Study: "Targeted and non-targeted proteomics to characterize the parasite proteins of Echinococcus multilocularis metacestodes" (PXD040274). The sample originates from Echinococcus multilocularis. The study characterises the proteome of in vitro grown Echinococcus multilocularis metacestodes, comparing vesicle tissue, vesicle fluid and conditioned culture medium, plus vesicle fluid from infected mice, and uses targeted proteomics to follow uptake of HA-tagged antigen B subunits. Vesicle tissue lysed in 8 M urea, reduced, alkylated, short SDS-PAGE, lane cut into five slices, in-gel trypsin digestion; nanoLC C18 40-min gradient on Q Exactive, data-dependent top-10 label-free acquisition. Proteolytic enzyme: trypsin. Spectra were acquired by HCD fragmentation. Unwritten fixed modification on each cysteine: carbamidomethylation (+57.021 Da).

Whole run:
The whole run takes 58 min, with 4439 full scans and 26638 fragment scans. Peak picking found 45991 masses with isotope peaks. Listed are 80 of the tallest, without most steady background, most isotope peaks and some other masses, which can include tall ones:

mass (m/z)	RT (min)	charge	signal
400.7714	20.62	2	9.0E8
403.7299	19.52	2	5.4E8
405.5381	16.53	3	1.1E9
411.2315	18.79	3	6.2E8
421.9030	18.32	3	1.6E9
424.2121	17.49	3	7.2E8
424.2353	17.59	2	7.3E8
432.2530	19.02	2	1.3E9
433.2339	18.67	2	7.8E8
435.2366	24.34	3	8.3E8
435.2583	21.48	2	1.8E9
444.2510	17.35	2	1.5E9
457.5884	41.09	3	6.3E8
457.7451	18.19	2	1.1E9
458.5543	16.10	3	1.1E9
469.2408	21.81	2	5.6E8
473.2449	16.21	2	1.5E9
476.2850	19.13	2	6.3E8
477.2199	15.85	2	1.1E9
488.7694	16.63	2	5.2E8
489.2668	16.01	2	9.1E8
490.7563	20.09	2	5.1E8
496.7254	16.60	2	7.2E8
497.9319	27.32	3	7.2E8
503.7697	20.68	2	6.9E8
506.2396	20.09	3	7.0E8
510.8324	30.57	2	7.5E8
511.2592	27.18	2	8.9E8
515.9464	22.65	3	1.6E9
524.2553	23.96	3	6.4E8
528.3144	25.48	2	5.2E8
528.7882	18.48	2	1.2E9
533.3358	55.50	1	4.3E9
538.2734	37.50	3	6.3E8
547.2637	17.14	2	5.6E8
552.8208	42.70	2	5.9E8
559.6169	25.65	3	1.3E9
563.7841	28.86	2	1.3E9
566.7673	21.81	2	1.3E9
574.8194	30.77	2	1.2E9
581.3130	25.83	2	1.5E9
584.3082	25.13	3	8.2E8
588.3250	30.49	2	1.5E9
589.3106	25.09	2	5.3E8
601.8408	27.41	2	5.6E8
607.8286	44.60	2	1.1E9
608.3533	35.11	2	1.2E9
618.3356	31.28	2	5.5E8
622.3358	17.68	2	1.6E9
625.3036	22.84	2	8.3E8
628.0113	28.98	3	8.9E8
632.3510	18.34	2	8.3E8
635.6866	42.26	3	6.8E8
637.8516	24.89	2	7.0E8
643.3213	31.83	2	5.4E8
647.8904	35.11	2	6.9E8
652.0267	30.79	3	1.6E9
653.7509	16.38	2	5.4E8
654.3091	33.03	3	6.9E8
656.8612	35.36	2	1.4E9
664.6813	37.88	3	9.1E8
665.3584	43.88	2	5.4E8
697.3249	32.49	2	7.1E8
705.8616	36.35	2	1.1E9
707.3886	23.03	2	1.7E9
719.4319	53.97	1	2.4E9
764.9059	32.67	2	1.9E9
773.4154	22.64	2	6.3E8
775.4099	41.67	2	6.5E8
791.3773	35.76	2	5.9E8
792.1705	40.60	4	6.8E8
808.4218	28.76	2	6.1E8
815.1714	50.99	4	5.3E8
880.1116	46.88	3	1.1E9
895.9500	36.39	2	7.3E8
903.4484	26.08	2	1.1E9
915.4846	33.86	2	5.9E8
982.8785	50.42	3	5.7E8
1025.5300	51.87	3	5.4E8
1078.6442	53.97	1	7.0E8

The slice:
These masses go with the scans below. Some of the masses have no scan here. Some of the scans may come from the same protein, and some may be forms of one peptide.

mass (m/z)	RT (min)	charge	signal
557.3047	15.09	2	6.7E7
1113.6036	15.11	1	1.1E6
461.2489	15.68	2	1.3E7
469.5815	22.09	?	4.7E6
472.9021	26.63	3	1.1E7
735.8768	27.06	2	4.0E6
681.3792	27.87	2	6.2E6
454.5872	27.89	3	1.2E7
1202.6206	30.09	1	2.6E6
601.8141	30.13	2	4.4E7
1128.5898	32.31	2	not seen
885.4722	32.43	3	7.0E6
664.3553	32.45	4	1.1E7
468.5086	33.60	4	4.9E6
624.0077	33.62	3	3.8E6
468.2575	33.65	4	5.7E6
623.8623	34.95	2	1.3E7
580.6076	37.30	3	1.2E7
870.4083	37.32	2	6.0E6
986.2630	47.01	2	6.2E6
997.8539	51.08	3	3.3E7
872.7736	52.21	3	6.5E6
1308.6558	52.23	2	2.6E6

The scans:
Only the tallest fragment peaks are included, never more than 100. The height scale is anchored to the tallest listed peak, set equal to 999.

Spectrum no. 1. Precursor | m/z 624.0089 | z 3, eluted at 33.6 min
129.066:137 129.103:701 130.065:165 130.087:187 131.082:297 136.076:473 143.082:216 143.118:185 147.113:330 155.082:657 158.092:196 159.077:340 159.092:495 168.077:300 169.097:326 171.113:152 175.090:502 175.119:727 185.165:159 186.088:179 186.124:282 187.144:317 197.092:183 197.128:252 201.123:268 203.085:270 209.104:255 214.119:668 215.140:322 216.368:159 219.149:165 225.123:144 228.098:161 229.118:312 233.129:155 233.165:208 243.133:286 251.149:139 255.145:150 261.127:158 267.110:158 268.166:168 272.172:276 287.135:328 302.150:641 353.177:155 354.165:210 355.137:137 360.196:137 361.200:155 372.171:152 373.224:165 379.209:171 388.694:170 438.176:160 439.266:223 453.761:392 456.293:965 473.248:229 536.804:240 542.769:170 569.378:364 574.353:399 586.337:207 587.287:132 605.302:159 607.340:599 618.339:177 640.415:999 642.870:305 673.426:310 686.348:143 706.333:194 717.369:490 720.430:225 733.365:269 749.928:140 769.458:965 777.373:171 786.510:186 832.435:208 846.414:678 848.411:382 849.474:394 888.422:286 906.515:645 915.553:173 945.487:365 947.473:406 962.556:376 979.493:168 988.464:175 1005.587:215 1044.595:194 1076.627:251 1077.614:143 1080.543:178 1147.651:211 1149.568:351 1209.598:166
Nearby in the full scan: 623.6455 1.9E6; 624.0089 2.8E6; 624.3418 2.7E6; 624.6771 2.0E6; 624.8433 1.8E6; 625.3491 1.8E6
Candidates, best first:
- QGWTLHAAVHEALPAIR (0.99)
Fragment annotation:
175.119 → y1 +R
456.293 → y4 +PAI
569.378 → y5 +L
640.415 → y6 +A
769.458 → y7 +E
906.515 → y8 +H
453.761 → y8++
1005.587 → y9 +V
1076.627 → y10 +A
1147.651 → y11 +A
642.870 → y12++ +H
749.928 → y14++ +TL
186.088 → b2 +QG
372.171 → b3 +W
439.266 → y4-NH3
168.077 → b2-H2O
355.137 → b3-NH3
706.333 → b6-NH3
353.177 → b6-H2O++
777.373 → b7-NH3
388.694 → b7-H2O++
848.411 → b8-NH3
947.473 → b9-NH3
542.769 → b10-NH3++
158.092 → a2
618.339 → precursor-NH3+++
379.209 → internal HAAV
159.092 → immonium W

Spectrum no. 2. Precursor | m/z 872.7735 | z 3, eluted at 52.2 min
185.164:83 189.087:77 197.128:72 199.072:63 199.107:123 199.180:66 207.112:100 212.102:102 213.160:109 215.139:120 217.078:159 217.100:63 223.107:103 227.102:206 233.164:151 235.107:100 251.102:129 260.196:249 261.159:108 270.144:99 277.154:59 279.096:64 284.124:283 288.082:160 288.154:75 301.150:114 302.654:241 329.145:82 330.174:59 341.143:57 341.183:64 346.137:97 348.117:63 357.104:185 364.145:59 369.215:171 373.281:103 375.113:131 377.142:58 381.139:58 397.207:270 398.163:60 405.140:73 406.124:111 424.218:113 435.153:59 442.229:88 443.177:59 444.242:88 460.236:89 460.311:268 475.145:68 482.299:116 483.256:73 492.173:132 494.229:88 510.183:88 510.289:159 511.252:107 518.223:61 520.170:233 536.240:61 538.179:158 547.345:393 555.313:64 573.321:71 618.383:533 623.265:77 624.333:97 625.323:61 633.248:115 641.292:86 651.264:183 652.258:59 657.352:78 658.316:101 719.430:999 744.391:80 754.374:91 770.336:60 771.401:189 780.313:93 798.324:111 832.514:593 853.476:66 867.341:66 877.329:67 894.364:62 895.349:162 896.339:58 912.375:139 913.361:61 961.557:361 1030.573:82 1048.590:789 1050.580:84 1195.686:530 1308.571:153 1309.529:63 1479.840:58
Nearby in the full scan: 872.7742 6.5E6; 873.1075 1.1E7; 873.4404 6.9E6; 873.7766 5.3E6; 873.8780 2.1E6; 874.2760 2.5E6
Candidates, best first:
- DGDSYLFNPEGLLFSEITASSLLK (0.99)
Fragment annotation:
260.196 → y2 +LK
373.281 → y3 +L
460.311 → y4 +S
547.345 → y5 +S
618.383 → y6 +A
719.430 → y7 +T
832.514 → y8 +I
961.557 → y9 +E
1048.590 → y10 +S
288.082 → b3 +DGD
375.113 → b4 +S
538.179 → b5 +Y
651.264 → b6 +L
798.324 → b7 +F
912.375 → b8 +N
1308.571 → b12
1030.573 → y10-H2O
357.104 → b4-H2O
520.170 → b5-H2O
633.248 → b6-H2O
780.313 → b7-H2O
894.364 → b8-H2O
895.349 → b8-NH3
510.183 → a5
623.265 → a6
770.336 → a7
197.128 → internal IT-H2O
199.107 → internal PE-CO
207.112 → internal FS-CO
212.102 → internal NP
215.139 → internal IT
223.107 → internal SY-CO
227.102 → internal PE
233.164 → internal LF-CO
235.107 → internal FS
251.102 → internal SY
261.159 → internal LF
270.144 → internal SSL-H2O
277.154 → internal YL
284.124 → internal PEG
288.154 → internal SSL
341.143 → internal NPE
397.207 → internal PEGL
510.289 → internal PEGLL
511.252 → internal SYLF

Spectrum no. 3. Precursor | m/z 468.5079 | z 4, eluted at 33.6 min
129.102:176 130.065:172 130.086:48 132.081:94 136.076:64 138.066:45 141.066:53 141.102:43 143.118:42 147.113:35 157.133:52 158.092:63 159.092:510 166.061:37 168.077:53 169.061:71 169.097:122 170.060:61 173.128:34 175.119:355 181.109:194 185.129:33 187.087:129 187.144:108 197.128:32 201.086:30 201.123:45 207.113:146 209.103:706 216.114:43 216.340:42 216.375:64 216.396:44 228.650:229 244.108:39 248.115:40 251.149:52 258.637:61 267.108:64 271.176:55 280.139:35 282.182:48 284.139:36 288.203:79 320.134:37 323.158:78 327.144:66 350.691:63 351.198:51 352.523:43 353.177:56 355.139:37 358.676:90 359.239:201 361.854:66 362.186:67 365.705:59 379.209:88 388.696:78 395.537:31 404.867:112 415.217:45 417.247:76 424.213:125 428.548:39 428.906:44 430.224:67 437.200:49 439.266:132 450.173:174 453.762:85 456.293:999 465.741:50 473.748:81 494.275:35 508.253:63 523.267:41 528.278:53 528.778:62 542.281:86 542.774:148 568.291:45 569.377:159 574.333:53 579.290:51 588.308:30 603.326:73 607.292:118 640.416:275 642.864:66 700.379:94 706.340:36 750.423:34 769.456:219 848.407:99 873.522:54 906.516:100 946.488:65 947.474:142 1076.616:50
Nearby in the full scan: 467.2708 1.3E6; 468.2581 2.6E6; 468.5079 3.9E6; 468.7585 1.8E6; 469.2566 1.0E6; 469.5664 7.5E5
Candidates, best first:
- QGWTLHAAVHEALPAIR at M+1 (0.99)
Fragment annotation:
175.119 → y1 +R
288.203 → y2 +I
359.239 → y3 +A
456.293 → y4 +P
228.650 → y4++
569.377 → y5 +L
640.416 → y6 +A
769.456 → y7 +E
906.516 → y8 +H
453.762 → y8++
1076.616 → y10 +AV
574.333 → y11++ +A
642.864 → y12++ +H
428.906 → y12+++
362.186 → b6++
528.278 → b15+++
271.176 → y2-NH3
439.266 → y4-NH3
168.077 → b2-H2O
169.061 → b2-NH3
355.139 → b3-NH3
568.291 → b5-H2O
353.177 → b6-H2O++
388.696 → b7-H2O++
848.407 → b8-NH3
424.213 → b8-H2O++
946.488 → b9-H2O
947.474 → b9-NH3
473.748 → b9-H2O++
542.281 → b10-H2O++
542.774 → b10-NH3++
607.292 → b11-NH3++
158.092 → a2
141.102 → internal PA-CO
157.133 → internal AL-CO
169.097 → internal PA
181.109 → internal HA-CO
185.129 → internal AL
201.086 → internal EA
209.103 → internal HA
216.114 → internal GW-CO
244.108 → internal GW
251.149 → internal LH
267.108 → internal HE
280.139 → internal HAA
282.182 → internal ALP
379.209 → internal HAAV
159.092 → immonium W

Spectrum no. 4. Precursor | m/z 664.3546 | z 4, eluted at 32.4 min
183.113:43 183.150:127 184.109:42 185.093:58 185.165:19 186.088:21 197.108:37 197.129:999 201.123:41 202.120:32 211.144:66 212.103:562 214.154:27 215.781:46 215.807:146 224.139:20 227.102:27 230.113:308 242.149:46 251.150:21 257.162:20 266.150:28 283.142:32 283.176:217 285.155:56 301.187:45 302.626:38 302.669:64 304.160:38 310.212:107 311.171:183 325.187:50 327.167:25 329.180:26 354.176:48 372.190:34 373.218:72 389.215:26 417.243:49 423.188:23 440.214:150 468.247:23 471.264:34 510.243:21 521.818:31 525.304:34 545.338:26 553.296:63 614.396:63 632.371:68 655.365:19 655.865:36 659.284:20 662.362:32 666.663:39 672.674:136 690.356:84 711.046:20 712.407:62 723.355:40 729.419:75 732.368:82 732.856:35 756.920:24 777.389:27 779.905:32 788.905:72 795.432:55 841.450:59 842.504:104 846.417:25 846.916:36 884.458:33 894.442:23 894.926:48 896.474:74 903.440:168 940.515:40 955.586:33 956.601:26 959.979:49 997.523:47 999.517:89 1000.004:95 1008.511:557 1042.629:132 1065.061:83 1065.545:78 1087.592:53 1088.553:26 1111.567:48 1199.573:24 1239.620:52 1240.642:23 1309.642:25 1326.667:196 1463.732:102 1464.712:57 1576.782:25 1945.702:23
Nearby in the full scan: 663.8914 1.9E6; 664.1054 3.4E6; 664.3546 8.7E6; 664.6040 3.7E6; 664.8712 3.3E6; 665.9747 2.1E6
Candidates, best first:
- GATVPVIPINDLHSQNTTYSKLER at M+1 (0.99)
Fragment annotation:
304.160 → y2 +ER
417.243 → y3 +L
545.338 → y4 +K
632.371 → y5 +S
795.432 → y6 +Y
896.474 → y7 +T
997.523 → y8 +T
1111.567 → y9 +N
1239.620 → y10 +Q
1326.667 → y11 +S
1463.732 → y12 +H
732.368 → y12++
1576.782 → y13 +L
788.905 → y13++
846.417 → y14++ +D
903.440 → y15++ +N
959.979 → y16++ +I
1008.511 → y17++ +P
672.674 → y17+++
1065.061 → y18++ +I
230.113 → b3 +GAT
329.180 → b4 +V
525.304 → b6 +PV
389.215 → y6-H2O++
1309.642 → y11-NH3
723.355 → y12-H2O++
779.905 → y13-H2O++
894.442 → y15-H2O++
894.926 → y15-NH3++
999.517 → y17-H2O++
1000.004 → y17-NH3++
212.103 → b3-H2O
311.171 → b4-H2O
655.365 → b13-H2O++
655.865 → b13-NH3++
202.120 → a3
301.187 → a4
183.113 → internal TV-H2O
183.150 → internal IP-CO
197.129 → internal VP
201.123 → internal TV
211.144 → internal IP
251.150 → internal LH
310.212 → internal PVI
325.187 → internal PIN
440.214 → internal PIND
553.296 → internal PINDL
690.356 → internal PINDLH
846.916 → y14++ M+1

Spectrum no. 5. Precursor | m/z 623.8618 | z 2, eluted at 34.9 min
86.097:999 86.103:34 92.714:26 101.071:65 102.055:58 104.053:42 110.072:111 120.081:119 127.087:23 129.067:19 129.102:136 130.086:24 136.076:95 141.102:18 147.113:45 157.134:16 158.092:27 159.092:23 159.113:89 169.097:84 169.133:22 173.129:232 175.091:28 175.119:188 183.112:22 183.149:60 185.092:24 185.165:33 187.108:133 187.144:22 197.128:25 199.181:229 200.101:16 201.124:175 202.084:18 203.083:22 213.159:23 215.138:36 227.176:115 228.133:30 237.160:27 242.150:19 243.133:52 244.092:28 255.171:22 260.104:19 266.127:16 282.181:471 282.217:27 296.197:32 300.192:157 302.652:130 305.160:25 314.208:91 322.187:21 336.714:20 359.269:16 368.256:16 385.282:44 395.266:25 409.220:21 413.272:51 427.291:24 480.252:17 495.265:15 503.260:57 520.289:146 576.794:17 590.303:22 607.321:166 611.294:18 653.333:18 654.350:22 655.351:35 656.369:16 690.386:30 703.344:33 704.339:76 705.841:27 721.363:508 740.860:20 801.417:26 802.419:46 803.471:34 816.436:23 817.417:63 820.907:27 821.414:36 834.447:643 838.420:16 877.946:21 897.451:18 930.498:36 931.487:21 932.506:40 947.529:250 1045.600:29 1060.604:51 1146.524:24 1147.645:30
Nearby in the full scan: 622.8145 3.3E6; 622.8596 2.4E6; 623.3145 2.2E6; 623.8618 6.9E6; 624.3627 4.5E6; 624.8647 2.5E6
Candidates, best first:
- VSLILNSPTFR (0.99)
Fragment annotation:
175.119 → y1 +R
322.187 → y2 +F
520.289 → y4 +PT
607.321 → y5 +S
721.363 → y6 +N
834.447 → y7 +L
947.529 → y8 +I
1060.604 → y9 +L
1147.645 → y10 +S
187.108 → b2 +VS
300.192 → b3 +L
413.272 → b4 +I
158.092 → y1-NH3
305.160 → y2-NH3
503.260 → y4-NH3
703.344 → y6-H2O
704.339 → y6-NH3
816.436 → y7-H2O
817.417 → y7-NH3
930.498 → y8-NH3
169.097 → b2-H2O
282.181 → b3-H2O
395.266 → b4-H2O
159.113 → a2
385.282 → a4
173.129 → internal SL-CO
183.112 → internal SL-H2O
185.092 → internal SP
199.181 → internal LI-CO
201.124 → internal SL
202.084 → internal NS
227.176 → internal LI
228.133 → internal LN
296.197 → internal SLI-H2O
314.208 → internal SLI
427.291 → internal SLIL
86.097 → immonium L/I
120.081 → immonium F

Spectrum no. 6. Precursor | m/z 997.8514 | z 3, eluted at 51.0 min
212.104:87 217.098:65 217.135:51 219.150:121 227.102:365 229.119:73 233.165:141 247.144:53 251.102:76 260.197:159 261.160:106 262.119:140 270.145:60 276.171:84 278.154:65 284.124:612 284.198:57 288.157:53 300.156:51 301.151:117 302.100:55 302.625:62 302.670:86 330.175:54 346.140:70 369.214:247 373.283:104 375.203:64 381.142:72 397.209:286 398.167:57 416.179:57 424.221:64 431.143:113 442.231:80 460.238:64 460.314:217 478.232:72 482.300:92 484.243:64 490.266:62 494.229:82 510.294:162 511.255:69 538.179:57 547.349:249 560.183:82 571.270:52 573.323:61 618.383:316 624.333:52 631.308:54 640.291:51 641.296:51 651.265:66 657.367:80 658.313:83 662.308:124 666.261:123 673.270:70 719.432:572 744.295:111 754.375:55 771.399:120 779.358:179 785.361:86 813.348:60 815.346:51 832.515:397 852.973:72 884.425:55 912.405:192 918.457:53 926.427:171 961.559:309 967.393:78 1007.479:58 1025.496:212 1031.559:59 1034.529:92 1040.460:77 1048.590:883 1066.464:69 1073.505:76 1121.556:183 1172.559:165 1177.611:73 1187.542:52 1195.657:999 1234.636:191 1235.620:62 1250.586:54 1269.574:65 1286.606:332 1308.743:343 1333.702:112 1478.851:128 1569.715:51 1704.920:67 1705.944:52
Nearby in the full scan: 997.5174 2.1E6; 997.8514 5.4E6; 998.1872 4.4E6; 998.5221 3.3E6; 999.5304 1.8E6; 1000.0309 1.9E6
Candidates, best first:
- VFKDGDSYLFNPEGLLFSEITASSLLK at M+1 (0.99)
Fragment annotation:
260.197 → y2 +LK
373.283 → y3 +L
460.314 → y4 +S
547.349 → y5 +S
618.383 → y6 +A
719.432 → y7 +T
832.515 → y8 +I
961.559 → y9 +E
1048.590 → y10 +S
1195.657 → y11 +F
1308.743 → y12 +L
1478.851 → y14 +GL
852.973 → y16++ +PE
247.144 → b2 +VF
490.266 → b4 +KD
662.308 → b6 +GD
912.405 → b8 +SY
1025.496 → b9 +L
1172.559 → b10 +F
1286.606 → b11 +N
1569.715 → b14 +PEG
785.361 → b14++
1031.559 → y10-NH3
1007.479 → b9-H2O
1269.574 → b11-NH3
219.150 → a2
212.104 → internal NP
227.102 → internal PE
233.165 → internal LF-CO
251.102 → internal SY
261.160 → internal LF
262.119 → internal FN
270.145 → internal SSL-H2O
276.171 → internal FK
284.124 → internal PEG
284.198 → internal GLL
288.157 → internal SSL
300.156 → internal EGL
301.151 → internal KDG
375.203 → internal LFN
397.209 → internal PEGL
398.167 → internal NPEG
416.179 → internal KDGD
424.221 → internal YLF
510.294 → internal PEGLL
511.255 → internal SYLF

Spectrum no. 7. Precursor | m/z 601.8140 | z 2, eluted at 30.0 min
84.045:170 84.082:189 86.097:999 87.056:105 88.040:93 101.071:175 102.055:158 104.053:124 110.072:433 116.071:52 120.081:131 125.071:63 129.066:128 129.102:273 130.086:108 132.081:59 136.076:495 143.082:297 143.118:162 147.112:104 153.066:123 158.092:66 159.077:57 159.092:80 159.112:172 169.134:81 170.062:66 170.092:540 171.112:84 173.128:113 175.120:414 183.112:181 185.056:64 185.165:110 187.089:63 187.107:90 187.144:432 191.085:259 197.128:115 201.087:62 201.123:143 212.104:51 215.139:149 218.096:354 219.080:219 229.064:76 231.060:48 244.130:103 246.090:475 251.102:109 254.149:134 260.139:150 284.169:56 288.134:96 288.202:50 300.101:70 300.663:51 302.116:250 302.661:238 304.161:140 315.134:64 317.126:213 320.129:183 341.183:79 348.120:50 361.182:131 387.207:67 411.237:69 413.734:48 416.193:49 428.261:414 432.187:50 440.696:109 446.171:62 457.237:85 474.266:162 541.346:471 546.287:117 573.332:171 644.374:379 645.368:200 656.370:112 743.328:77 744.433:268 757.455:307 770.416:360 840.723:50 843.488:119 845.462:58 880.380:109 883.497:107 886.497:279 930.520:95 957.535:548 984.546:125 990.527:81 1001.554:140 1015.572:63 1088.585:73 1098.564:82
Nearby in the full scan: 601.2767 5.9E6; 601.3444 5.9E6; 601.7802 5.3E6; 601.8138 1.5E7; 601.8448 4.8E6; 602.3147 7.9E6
Candidates, best first:
- NMAEIAVIGER (0.99)
Fragment annotation:
175.120 → y1 +R
304.161 → y2 +E
361.182 → y3 +G
474.266 → y4 +I
573.332 → y5 +V
644.374 → y6 +A
757.455 → y7 +I
886.497 → y8 +E
957.535 → y9 +A
1088.585 → y10 +M
246.090 → b2 +NM
317.126 → b3 +A
446.171 → b4 +E
158.092 → y1-NH3
457.237 → y4-NH3
229.064 → b2-NH3
300.101 → b3-NH3
87.056 → a1
218.096 → a2
84.045 → immonium E-H2O
86.097 → immonium L/I
102.055 → immonium E
104.053 → immonium M

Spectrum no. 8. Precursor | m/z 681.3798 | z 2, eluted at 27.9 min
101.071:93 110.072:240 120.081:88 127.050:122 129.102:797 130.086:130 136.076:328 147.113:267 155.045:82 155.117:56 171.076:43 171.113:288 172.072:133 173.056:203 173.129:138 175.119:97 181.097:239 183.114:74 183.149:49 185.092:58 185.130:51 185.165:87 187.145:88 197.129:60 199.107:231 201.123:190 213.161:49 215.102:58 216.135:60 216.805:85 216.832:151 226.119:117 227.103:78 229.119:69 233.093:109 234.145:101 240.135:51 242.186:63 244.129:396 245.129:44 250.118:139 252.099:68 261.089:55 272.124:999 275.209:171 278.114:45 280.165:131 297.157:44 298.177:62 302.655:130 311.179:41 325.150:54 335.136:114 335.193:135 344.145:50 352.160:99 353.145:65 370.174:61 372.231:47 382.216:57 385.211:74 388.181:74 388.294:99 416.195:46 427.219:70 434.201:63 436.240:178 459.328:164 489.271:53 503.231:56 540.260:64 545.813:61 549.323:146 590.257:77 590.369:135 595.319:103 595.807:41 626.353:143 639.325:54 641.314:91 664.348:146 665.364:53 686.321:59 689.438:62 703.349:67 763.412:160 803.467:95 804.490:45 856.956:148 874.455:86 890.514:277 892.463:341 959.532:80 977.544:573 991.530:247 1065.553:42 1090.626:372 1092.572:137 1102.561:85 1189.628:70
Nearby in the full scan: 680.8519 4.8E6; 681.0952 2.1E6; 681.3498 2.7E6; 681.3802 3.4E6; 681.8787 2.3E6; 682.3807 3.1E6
Candidates, best first:
- DGVLSSNVMALKK (0.99)
Fragment annotation:
147.113 → y1 +K
275.209 → y2 +K
388.294 → y3 +L
459.328 → y4 +A
590.369 → y5 +M
689.438 → y6 +V
803.467 → y7 +N
890.514 → y8 +S
977.544 → y9 +S
489.271 → y9++
1090.626 → y10 +L
545.813 → y10++
173.056 → b2 +DG
272.124 → b3 +V
385.211 → b4 +L
129.102 → y1-H2O
130.086 → y1-NH3
959.532 → y9-H2O
155.045 → b2-H2O
244.129 → a3
388.181 → internal SSNV
416.195 → internal NVMA
Likely also present: GNPTVEVDLTTSK, 2+, precursor 680.85. Ions: b2 172.072, y2 234.145, y3 335.193, b4 370.174, y4 436.240, y5 549.323, y6 664.348, y8 892.463, y9 991.530, y10 1092.572, y11 1189.628

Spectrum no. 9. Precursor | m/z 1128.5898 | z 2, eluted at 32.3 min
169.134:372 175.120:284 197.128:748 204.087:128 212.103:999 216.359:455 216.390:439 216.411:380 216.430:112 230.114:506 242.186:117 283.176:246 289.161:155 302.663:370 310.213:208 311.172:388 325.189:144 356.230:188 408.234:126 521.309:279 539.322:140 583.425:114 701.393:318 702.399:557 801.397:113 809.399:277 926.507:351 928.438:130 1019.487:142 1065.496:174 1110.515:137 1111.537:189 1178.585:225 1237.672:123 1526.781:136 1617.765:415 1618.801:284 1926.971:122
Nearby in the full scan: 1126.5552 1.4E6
Candidates, best first:
- GATVPVIPINDLHSQNTTYSK at M+1 (0.85)
- GATVPIVPINDLHSQNTTYSK at M+1 (0.05)
Fragment annotation (first sequence):
928.438 → y8
1065.496 → y9 +H
1178.585 → y10 +L
809.399 → y14++
230.114 → b3 +GAT
212.103 → b3-H2O
311.172 → b4-H2O
310.213 → internal PVI
325.189 → internal PIN

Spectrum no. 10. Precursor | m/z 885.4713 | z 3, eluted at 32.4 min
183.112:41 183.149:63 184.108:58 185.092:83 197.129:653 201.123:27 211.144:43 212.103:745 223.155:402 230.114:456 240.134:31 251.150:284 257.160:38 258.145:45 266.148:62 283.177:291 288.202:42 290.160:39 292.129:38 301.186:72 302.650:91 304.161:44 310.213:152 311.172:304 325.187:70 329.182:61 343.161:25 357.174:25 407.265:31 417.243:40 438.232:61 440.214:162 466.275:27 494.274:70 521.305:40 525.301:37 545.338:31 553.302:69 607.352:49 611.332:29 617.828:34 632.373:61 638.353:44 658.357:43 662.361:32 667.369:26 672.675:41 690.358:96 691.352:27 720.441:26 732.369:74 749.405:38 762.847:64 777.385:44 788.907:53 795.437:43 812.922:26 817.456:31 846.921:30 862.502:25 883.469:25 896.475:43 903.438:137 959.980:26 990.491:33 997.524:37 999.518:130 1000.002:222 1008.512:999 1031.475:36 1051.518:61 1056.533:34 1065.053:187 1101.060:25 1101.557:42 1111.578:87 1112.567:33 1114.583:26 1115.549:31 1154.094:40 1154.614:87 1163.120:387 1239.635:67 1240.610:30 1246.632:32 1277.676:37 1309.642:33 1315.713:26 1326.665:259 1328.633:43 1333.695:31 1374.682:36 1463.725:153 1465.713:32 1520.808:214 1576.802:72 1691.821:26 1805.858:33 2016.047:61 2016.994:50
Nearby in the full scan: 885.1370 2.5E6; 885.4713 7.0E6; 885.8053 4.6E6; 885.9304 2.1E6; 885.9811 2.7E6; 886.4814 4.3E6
Candidates, best first:
- GATVPVIPINDLHSQNTTYSKLER at M+1 (0.99)
Fragment annotation:
304.161 → y2 +ER
417.243 → y3 +L
545.338 → y4 +K
632.373 → y5 +S
795.437 → y6 +Y
896.475 → y7 +T
997.524 → y8 +T
1111.578 → y9 +N
1239.635 → y10 +Q
1326.665 → y11 +S
1463.725 → y12 +H
732.369 → y12++
1576.802 → y13 +L
788.907 → y13++
1691.821 → y14 +D
1805.858 → y15 +N
903.438 → y15++
959.980 → y16++ +I
2016.047 → y17 +P
1008.512 → y17++
1065.053 → y18++ +I
1114.583 → y19++ +V
1163.120 → y20++ +P
230.114 → b3 +GAT
329.182 → b4 +V
525.301 → b6 +PV
1309.642 → y11-NH3
999.518 → y17-H2O++
1000.002 → y17-NH3++
1056.533 → y18-NH3++
1154.094 → y20-H2O++
1154.614 → y20-NH3++
212.103 → b3-H2O
311.172 → b4-H2O
301.186 → a4
183.112 → internal TV-H2O
183.149 → internal IP-CO
197.129 → internal VP
201.123 → internal TV
211.144 → internal IP
223.155 → internal LH-CO
251.150 → internal LH
310.213 → internal PVI
325.187 → internal PIN
343.161 → internal IND
407.265 → internal PVIP
440.214 → internal PIND
690.358 → internal PINDLH

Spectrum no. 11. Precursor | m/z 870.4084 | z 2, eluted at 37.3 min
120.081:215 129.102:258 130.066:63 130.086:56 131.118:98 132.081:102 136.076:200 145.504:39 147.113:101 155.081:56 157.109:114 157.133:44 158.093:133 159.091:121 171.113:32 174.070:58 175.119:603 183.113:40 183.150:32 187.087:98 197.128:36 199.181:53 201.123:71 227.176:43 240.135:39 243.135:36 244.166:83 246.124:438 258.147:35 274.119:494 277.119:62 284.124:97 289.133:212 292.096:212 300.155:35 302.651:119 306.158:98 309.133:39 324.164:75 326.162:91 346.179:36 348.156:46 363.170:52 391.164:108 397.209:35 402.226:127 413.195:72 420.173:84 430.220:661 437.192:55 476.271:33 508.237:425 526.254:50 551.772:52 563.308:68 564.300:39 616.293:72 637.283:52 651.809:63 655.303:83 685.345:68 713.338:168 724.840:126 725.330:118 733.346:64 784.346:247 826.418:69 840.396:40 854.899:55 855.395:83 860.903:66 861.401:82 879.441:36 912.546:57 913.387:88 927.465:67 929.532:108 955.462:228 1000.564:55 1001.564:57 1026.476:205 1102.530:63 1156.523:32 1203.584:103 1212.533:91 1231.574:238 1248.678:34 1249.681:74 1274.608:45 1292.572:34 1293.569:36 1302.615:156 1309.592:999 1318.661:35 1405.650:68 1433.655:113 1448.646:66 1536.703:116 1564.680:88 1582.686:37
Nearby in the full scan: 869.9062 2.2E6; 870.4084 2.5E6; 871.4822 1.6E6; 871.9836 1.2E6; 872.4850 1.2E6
Candidates, best first:
- SWRPGELEFEAMMR at M+1 (0.99)
Fragment annotation:
175.119 → y1 +R
306.158 → y2 +M
437.192 → y3 +M
508.237 → y4 +A
637.283 → y5 +E
784.346 → y6 +F
913.387 → y7 +E
1026.476 → y8 +L
1212.533 → y10 +GE
1309.592 → y11 +P
655.303 → y11++
733.346 → y12++ +R
274.119 → b2 +SW
430.220 → b3 +R
713.338 → b6 +PGE
826.418 → b7 +L
955.462 → b8 +E
1102.530 → b9 +F
551.772 → b9++
1231.574 → b10 +E
616.293 → b10++
1302.615 → b11 +A
651.809 → b11++
1433.655 → b12 +M
1564.680 → b13 +M
157.109 → y1-H2O
158.093 → y1-NH3
289.133 → y2-NH3
420.173 → y3-NH3
1292.572 → y11-NH3
1448.646 → y12-NH3
724.840 → y12-NH3++
413.195 → b3-NH3
246.124 → a2
402.226 → a3
685.345 → a6
927.465 → a8
1203.584 → a10
1274.608 → a11
1405.650 → a12
1536.703 → a13
860.903 → precursor-H2O++
861.401 → precursor-NH3++
155.081 → internal PG
243.135 → internal EL
277.119 → internal EF
284.124 → internal PGE
300.155 → internal GEL
348.156 → internal FEA
397.209 → internal PGEL
526.254 → internal PGELE
120.081 → immonium F
159.091 → immonium W
1293.569 → y11-NH3 M+1

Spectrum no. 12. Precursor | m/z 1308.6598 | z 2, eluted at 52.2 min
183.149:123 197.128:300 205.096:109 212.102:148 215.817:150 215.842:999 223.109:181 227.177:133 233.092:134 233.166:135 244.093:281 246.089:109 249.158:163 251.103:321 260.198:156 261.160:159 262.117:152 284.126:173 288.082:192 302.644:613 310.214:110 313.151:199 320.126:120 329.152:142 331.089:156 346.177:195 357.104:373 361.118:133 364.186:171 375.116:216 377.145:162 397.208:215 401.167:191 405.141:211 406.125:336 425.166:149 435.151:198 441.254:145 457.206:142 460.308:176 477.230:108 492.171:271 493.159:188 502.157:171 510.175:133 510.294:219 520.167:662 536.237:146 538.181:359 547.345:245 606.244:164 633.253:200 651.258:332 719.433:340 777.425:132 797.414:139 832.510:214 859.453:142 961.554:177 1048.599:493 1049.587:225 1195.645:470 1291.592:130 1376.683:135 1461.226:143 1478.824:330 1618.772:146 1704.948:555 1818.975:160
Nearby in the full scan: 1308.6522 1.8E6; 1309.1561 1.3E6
The same neutral mass as scan 2, at another charge and at about the same time. Recurring here: scan 2's b6, y2, y4, y5, y7, y8, y9 and y10.
Candidates, best first:
- DGDSYLFNPEGLLFSEITASSLLK (0.99)
Fragment annotation:
260.198 → y2 +LK
460.308 → y4 +SL
547.345 → y5 +S
719.433 → y7 +TA
832.510 → y8 +I
961.554 → y9 +E
1048.599 → y10 +S
1195.645 → y11 +F
1478.824 → y14 +GLL
1704.948 → y16 +PE
1818.975 → y17 +N
288.082 → b3 +DGD
375.116 → b4 +S
538.181 → b5 +Y
651.258 → b6 +L
357.104 → b4-H2O
520.167 → b5-H2O
633.253 → b6-H2O
346.177 → internal SYL-H2O
364.186 → internal SYL
397.208 → internal PEGL
477.230 → internal LFSE
510.294 → internal PEGLL

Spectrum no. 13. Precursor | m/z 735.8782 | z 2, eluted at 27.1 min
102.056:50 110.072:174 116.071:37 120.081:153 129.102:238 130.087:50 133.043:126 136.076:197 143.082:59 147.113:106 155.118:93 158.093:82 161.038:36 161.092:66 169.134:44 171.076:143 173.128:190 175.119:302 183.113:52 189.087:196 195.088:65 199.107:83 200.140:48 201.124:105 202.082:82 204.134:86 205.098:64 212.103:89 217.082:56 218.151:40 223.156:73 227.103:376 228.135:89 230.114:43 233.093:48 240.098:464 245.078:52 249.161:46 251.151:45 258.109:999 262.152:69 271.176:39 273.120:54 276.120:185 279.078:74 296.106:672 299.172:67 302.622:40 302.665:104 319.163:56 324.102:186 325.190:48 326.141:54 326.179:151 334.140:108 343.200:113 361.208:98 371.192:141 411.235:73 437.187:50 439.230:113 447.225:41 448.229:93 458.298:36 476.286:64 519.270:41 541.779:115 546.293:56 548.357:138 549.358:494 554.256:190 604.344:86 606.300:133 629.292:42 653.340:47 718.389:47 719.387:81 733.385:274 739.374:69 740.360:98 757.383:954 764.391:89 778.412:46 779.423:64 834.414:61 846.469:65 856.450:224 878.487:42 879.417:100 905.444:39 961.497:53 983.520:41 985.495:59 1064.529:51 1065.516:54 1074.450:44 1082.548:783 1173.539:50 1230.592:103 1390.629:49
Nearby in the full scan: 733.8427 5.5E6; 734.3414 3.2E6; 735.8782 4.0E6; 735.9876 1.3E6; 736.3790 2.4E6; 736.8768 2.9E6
Candidates, best first:
- TSSIPEVPNNIDGK (0.99)
Fragment annotation:
147.113 → y1 +K
204.134 → y2 +G
319.163 → y3 +D
546.293 → y5 +NI
757.383 → y7 +PN
856.450 → y8 +V
985.495 → y9 +E
1082.548 → y10 +P
541.779 → y10++
189.087 → b2 +TS
276.120 → b3 +S
129.102 → y1-H2O
130.087 → y1-NH3
739.374 → y7-H2O
740.360 → y7-NH3
1064.529 → y10-H2O
1065.516 → y10-NH3
171.076 → b2-H2O
258.109 → b3-H2O
371.192 → b4-H2O
161.092 → a2
439.230 → internal PNNI
554.256 → internal PNNID
102.056 → immonium E

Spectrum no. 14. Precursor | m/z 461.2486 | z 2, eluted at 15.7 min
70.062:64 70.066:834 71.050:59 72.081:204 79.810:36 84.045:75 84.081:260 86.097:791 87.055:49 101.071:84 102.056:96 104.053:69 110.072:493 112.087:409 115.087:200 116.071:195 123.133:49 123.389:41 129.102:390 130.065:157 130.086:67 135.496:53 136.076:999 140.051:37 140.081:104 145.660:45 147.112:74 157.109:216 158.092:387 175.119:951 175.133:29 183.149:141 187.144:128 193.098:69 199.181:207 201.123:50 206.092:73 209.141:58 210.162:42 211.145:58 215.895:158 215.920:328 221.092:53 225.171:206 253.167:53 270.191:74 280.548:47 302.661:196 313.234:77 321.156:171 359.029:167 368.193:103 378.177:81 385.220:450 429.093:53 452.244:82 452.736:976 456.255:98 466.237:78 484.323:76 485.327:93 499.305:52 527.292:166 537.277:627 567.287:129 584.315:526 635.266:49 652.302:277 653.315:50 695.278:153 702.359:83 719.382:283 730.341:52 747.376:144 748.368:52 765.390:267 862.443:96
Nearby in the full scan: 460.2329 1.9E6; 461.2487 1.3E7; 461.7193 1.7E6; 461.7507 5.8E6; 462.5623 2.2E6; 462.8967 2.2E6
Candidates, best first:
- RLDAAGYR (0.99)
Fragment annotation:
175.119 → y1 +R
466.237 → y4 +AGY
537.277 → y5 +A
652.302 → y6 +D
765.390 → y7 +L
270.191 → b2 +RL
385.220 → b3 +D
456.255 → b4 +A
527.292 → b5 +A
584.315 → b6 +G
747.376 → b7 +Y
157.109 → y1-H2O
158.092 → y1-NH3
321.156 → y2-NH3
378.177 → y3-NH3
748.368 → y7-NH3
253.167 → b2-NH3
368.193 → b3-NH3
567.287 → b6-NH3
730.341 → b7-NH3
719.382 → a7
452.244 → precursor-H2O++
452.736 → precursor-NH3++
193.098 → internal GY-CO
221.092 → internal GY
86.097 → immonium L/I
112.087 → immonium R-NH3
136.076 → immonium Y

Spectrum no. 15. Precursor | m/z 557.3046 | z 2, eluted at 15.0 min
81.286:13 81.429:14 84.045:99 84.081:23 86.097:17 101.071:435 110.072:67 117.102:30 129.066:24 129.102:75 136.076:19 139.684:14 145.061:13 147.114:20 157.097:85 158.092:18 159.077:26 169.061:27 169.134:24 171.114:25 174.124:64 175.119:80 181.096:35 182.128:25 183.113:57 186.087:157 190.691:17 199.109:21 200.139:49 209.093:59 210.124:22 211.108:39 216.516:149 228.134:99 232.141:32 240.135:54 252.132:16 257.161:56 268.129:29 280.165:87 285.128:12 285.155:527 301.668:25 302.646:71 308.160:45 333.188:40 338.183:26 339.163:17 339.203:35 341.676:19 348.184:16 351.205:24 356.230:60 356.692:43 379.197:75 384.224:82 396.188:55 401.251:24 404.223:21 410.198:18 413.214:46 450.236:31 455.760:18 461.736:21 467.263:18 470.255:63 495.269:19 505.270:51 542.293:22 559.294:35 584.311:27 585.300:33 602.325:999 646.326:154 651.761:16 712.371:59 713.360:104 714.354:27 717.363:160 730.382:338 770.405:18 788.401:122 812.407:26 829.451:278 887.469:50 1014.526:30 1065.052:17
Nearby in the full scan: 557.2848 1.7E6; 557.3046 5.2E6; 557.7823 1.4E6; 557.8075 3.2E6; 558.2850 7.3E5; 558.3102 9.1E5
Candidates, best first:
- VGQVQPTAGTR (0.99)
Fragment annotation:
175.119 → y1 +R
333.188 → y3 +GT
404.223 → y4 +A
505.270 → y5 +T
602.325 → y6 +P
301.668 → y6++
730.382 → y7 +Q
829.451 → y8 +V
1014.526 → y10 +GQ
157.097 → b2 +VG
285.155 → b3 +Q
384.224 → b4 +V
158.092 → y1-NH3
584.311 → y6-H2O
585.300 → y6-NH3
712.371 → y7-H2O
713.360 → y7-NH3
356.692 → y7-H2O++
470.255 → y9-H2O++
268.129 → b3-NH3
129.102 → a2
257.161 → a3
356.230 → a4
129.066 → internal AG
159.077 → internal GT
171.114 → internal PT-CO
181.096 → internal PT-H2O
186.087 → internal GQ
199.109 → internal PT
200.139 → internal QV-CO
228.134 → internal QV
413.214 → internal GQVQ
84.045 → immonium Q-NH3
101.071 → immonium Q

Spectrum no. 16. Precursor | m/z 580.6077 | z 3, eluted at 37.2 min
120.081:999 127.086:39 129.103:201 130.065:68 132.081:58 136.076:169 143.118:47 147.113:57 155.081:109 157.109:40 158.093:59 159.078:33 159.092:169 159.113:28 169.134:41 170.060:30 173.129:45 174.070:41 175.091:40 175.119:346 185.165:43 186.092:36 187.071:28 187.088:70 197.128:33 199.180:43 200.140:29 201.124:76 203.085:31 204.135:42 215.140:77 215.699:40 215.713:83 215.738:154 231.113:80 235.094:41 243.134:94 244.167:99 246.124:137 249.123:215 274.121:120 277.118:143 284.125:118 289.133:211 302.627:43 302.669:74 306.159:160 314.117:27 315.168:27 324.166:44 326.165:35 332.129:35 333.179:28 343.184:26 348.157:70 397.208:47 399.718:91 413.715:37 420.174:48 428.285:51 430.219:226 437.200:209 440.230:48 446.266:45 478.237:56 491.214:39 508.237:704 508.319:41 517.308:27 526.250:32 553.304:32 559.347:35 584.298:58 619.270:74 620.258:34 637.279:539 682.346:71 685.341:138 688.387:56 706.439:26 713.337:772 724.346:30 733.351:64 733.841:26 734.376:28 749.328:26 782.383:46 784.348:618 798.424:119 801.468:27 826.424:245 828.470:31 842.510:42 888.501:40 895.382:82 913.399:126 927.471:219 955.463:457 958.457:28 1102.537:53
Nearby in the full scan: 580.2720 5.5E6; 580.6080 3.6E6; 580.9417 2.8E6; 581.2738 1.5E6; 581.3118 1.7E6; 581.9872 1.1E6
Candidates, best first:
- SWRPGELEFEAMMR at M+1 (0.99)
Fragment annotation:
175.119 → y1 +R
306.159 → y2 +M
437.200 → y3 +M
508.237 → y4 +A
637.279 → y5 +E
784.348 → y6 +F
913.399 → y7 +E
733.351 → y12++
274.121 → b2 +SW
430.219 → b3 +R
584.298 → b5 +PG
713.337 → b6 +E
826.424 → b7 +L
413.715 → b7++
955.463 → b8 +E
478.237 → b8++
1102.537 → b9 +F
157.109 → y1-H2O
158.093 → y1-NH3
289.133 → y2-NH3
420.174 → y3-NH3
491.214 → y4-NH3
619.270 → y5-H2O
620.258 → y5-NH3
895.382 → y7-H2O
724.346 → y12-H2O++
246.124 → a2
685.341 → a6
798.424 → a7
927.471 → a8
127.086 → internal PG-CO
155.081 → internal PG
159.078 → internal GE-CO
175.091 → internal AM-CO
187.071 → internal GE
203.085 → internal AM
215.140 → internal EL-CO
243.134 → internal EL
249.123 → internal EF-CO
277.118 → internal EF
284.125 → internal PGE
314.117 → internal EAM-H2O
332.129 → internal EAM
348.157 → internal FEA
397.208 → internal PGEL
526.250 → internal PGELE
120.081 → immonium F
159.092 → immonium W

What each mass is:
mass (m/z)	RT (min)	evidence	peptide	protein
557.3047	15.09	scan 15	VGQVQPTAGTR	Nervous system adducin (A0A087W1R4)
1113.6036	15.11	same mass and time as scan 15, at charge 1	VGQVQPTAGTR	Nervous system adducin (A0A087W1R4)
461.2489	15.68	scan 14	RLDAAGYR	Nervous system adducin (A0A087W1R4)
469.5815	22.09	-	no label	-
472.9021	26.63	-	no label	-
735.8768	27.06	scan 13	TSSIPEVPNNIDGK	Nervous system adducin (A0A087W1R4)
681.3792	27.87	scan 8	DGVLSSNVMALKK	Nervous system adducin (A0A087W1R4)
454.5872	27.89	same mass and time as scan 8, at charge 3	DGVLSSNVMALKK	Nervous system adducin (A0A087W1R4)
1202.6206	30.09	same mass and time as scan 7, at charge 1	NMAEIAVIGER	Nervous system adducin (A0A087W1R4)
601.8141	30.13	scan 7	NMAEIAVIGER	Nervous system adducin (A0A087W1R4)
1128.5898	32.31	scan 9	GATVPVIPINDLHSQNTTYSK at M+1	Nervous system adducin (A0A087W1R4)
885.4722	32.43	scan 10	GATVPVIPINDLHSQNTTYSKLER at M+1	Nervous system adducin (A0A087W1R4)
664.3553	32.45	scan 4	GATVPVIPINDLHSQNTTYSKLER at M+1	Nervous system adducin (A0A087W1R4)
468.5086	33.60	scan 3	QGWTLHAAVHEALPAIR at M+1	Nervous system adducin (A0A087W1R4)
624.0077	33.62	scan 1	QGWTLHAAVHEALPAIR	Nervous system adducin (A0A087W1R4)
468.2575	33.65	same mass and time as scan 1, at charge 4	QGWTLHAAVHEALPAIR	Nervous system adducin (A0A087W1R4)
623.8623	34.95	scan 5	VSLILNSPTFR	Nervous system adducin (A0A087W1R4)
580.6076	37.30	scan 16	SWRPGELEFEAMMR at M+1	Nervous system adducin (A0A087W1R4)
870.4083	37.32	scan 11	SWRPGELEFEAMMR at M+1	Nervous system adducin (A0A087W1R4)
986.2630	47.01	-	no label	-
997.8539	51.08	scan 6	VFKDGDSYLFNPEGLLFSEITASSLLK at M+1	Nervous system adducin (A0A087W1R4)
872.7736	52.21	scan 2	DGDSYLFNPEGLLFSEITASSLLK	Nervous system adducin (A0A087W1R4)
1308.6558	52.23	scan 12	DGDSYLFNPEGLLFSEITASSLLK	Nervous system adducin (A0A087W1R4)

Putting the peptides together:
- Scans 1, 2, 3, 4, 5, 6, 7, 8, 9, 10, 11, 12, 13, 14, 15 and 16: 12 peptides of Nervous system adducin (EmuJ_000240700, A0A087W1R4). These scans cover residues 46-56, 69-81, 100-123, 153-179, 199-215, 266-276, 361-382 and 389-413 of its 784 residues.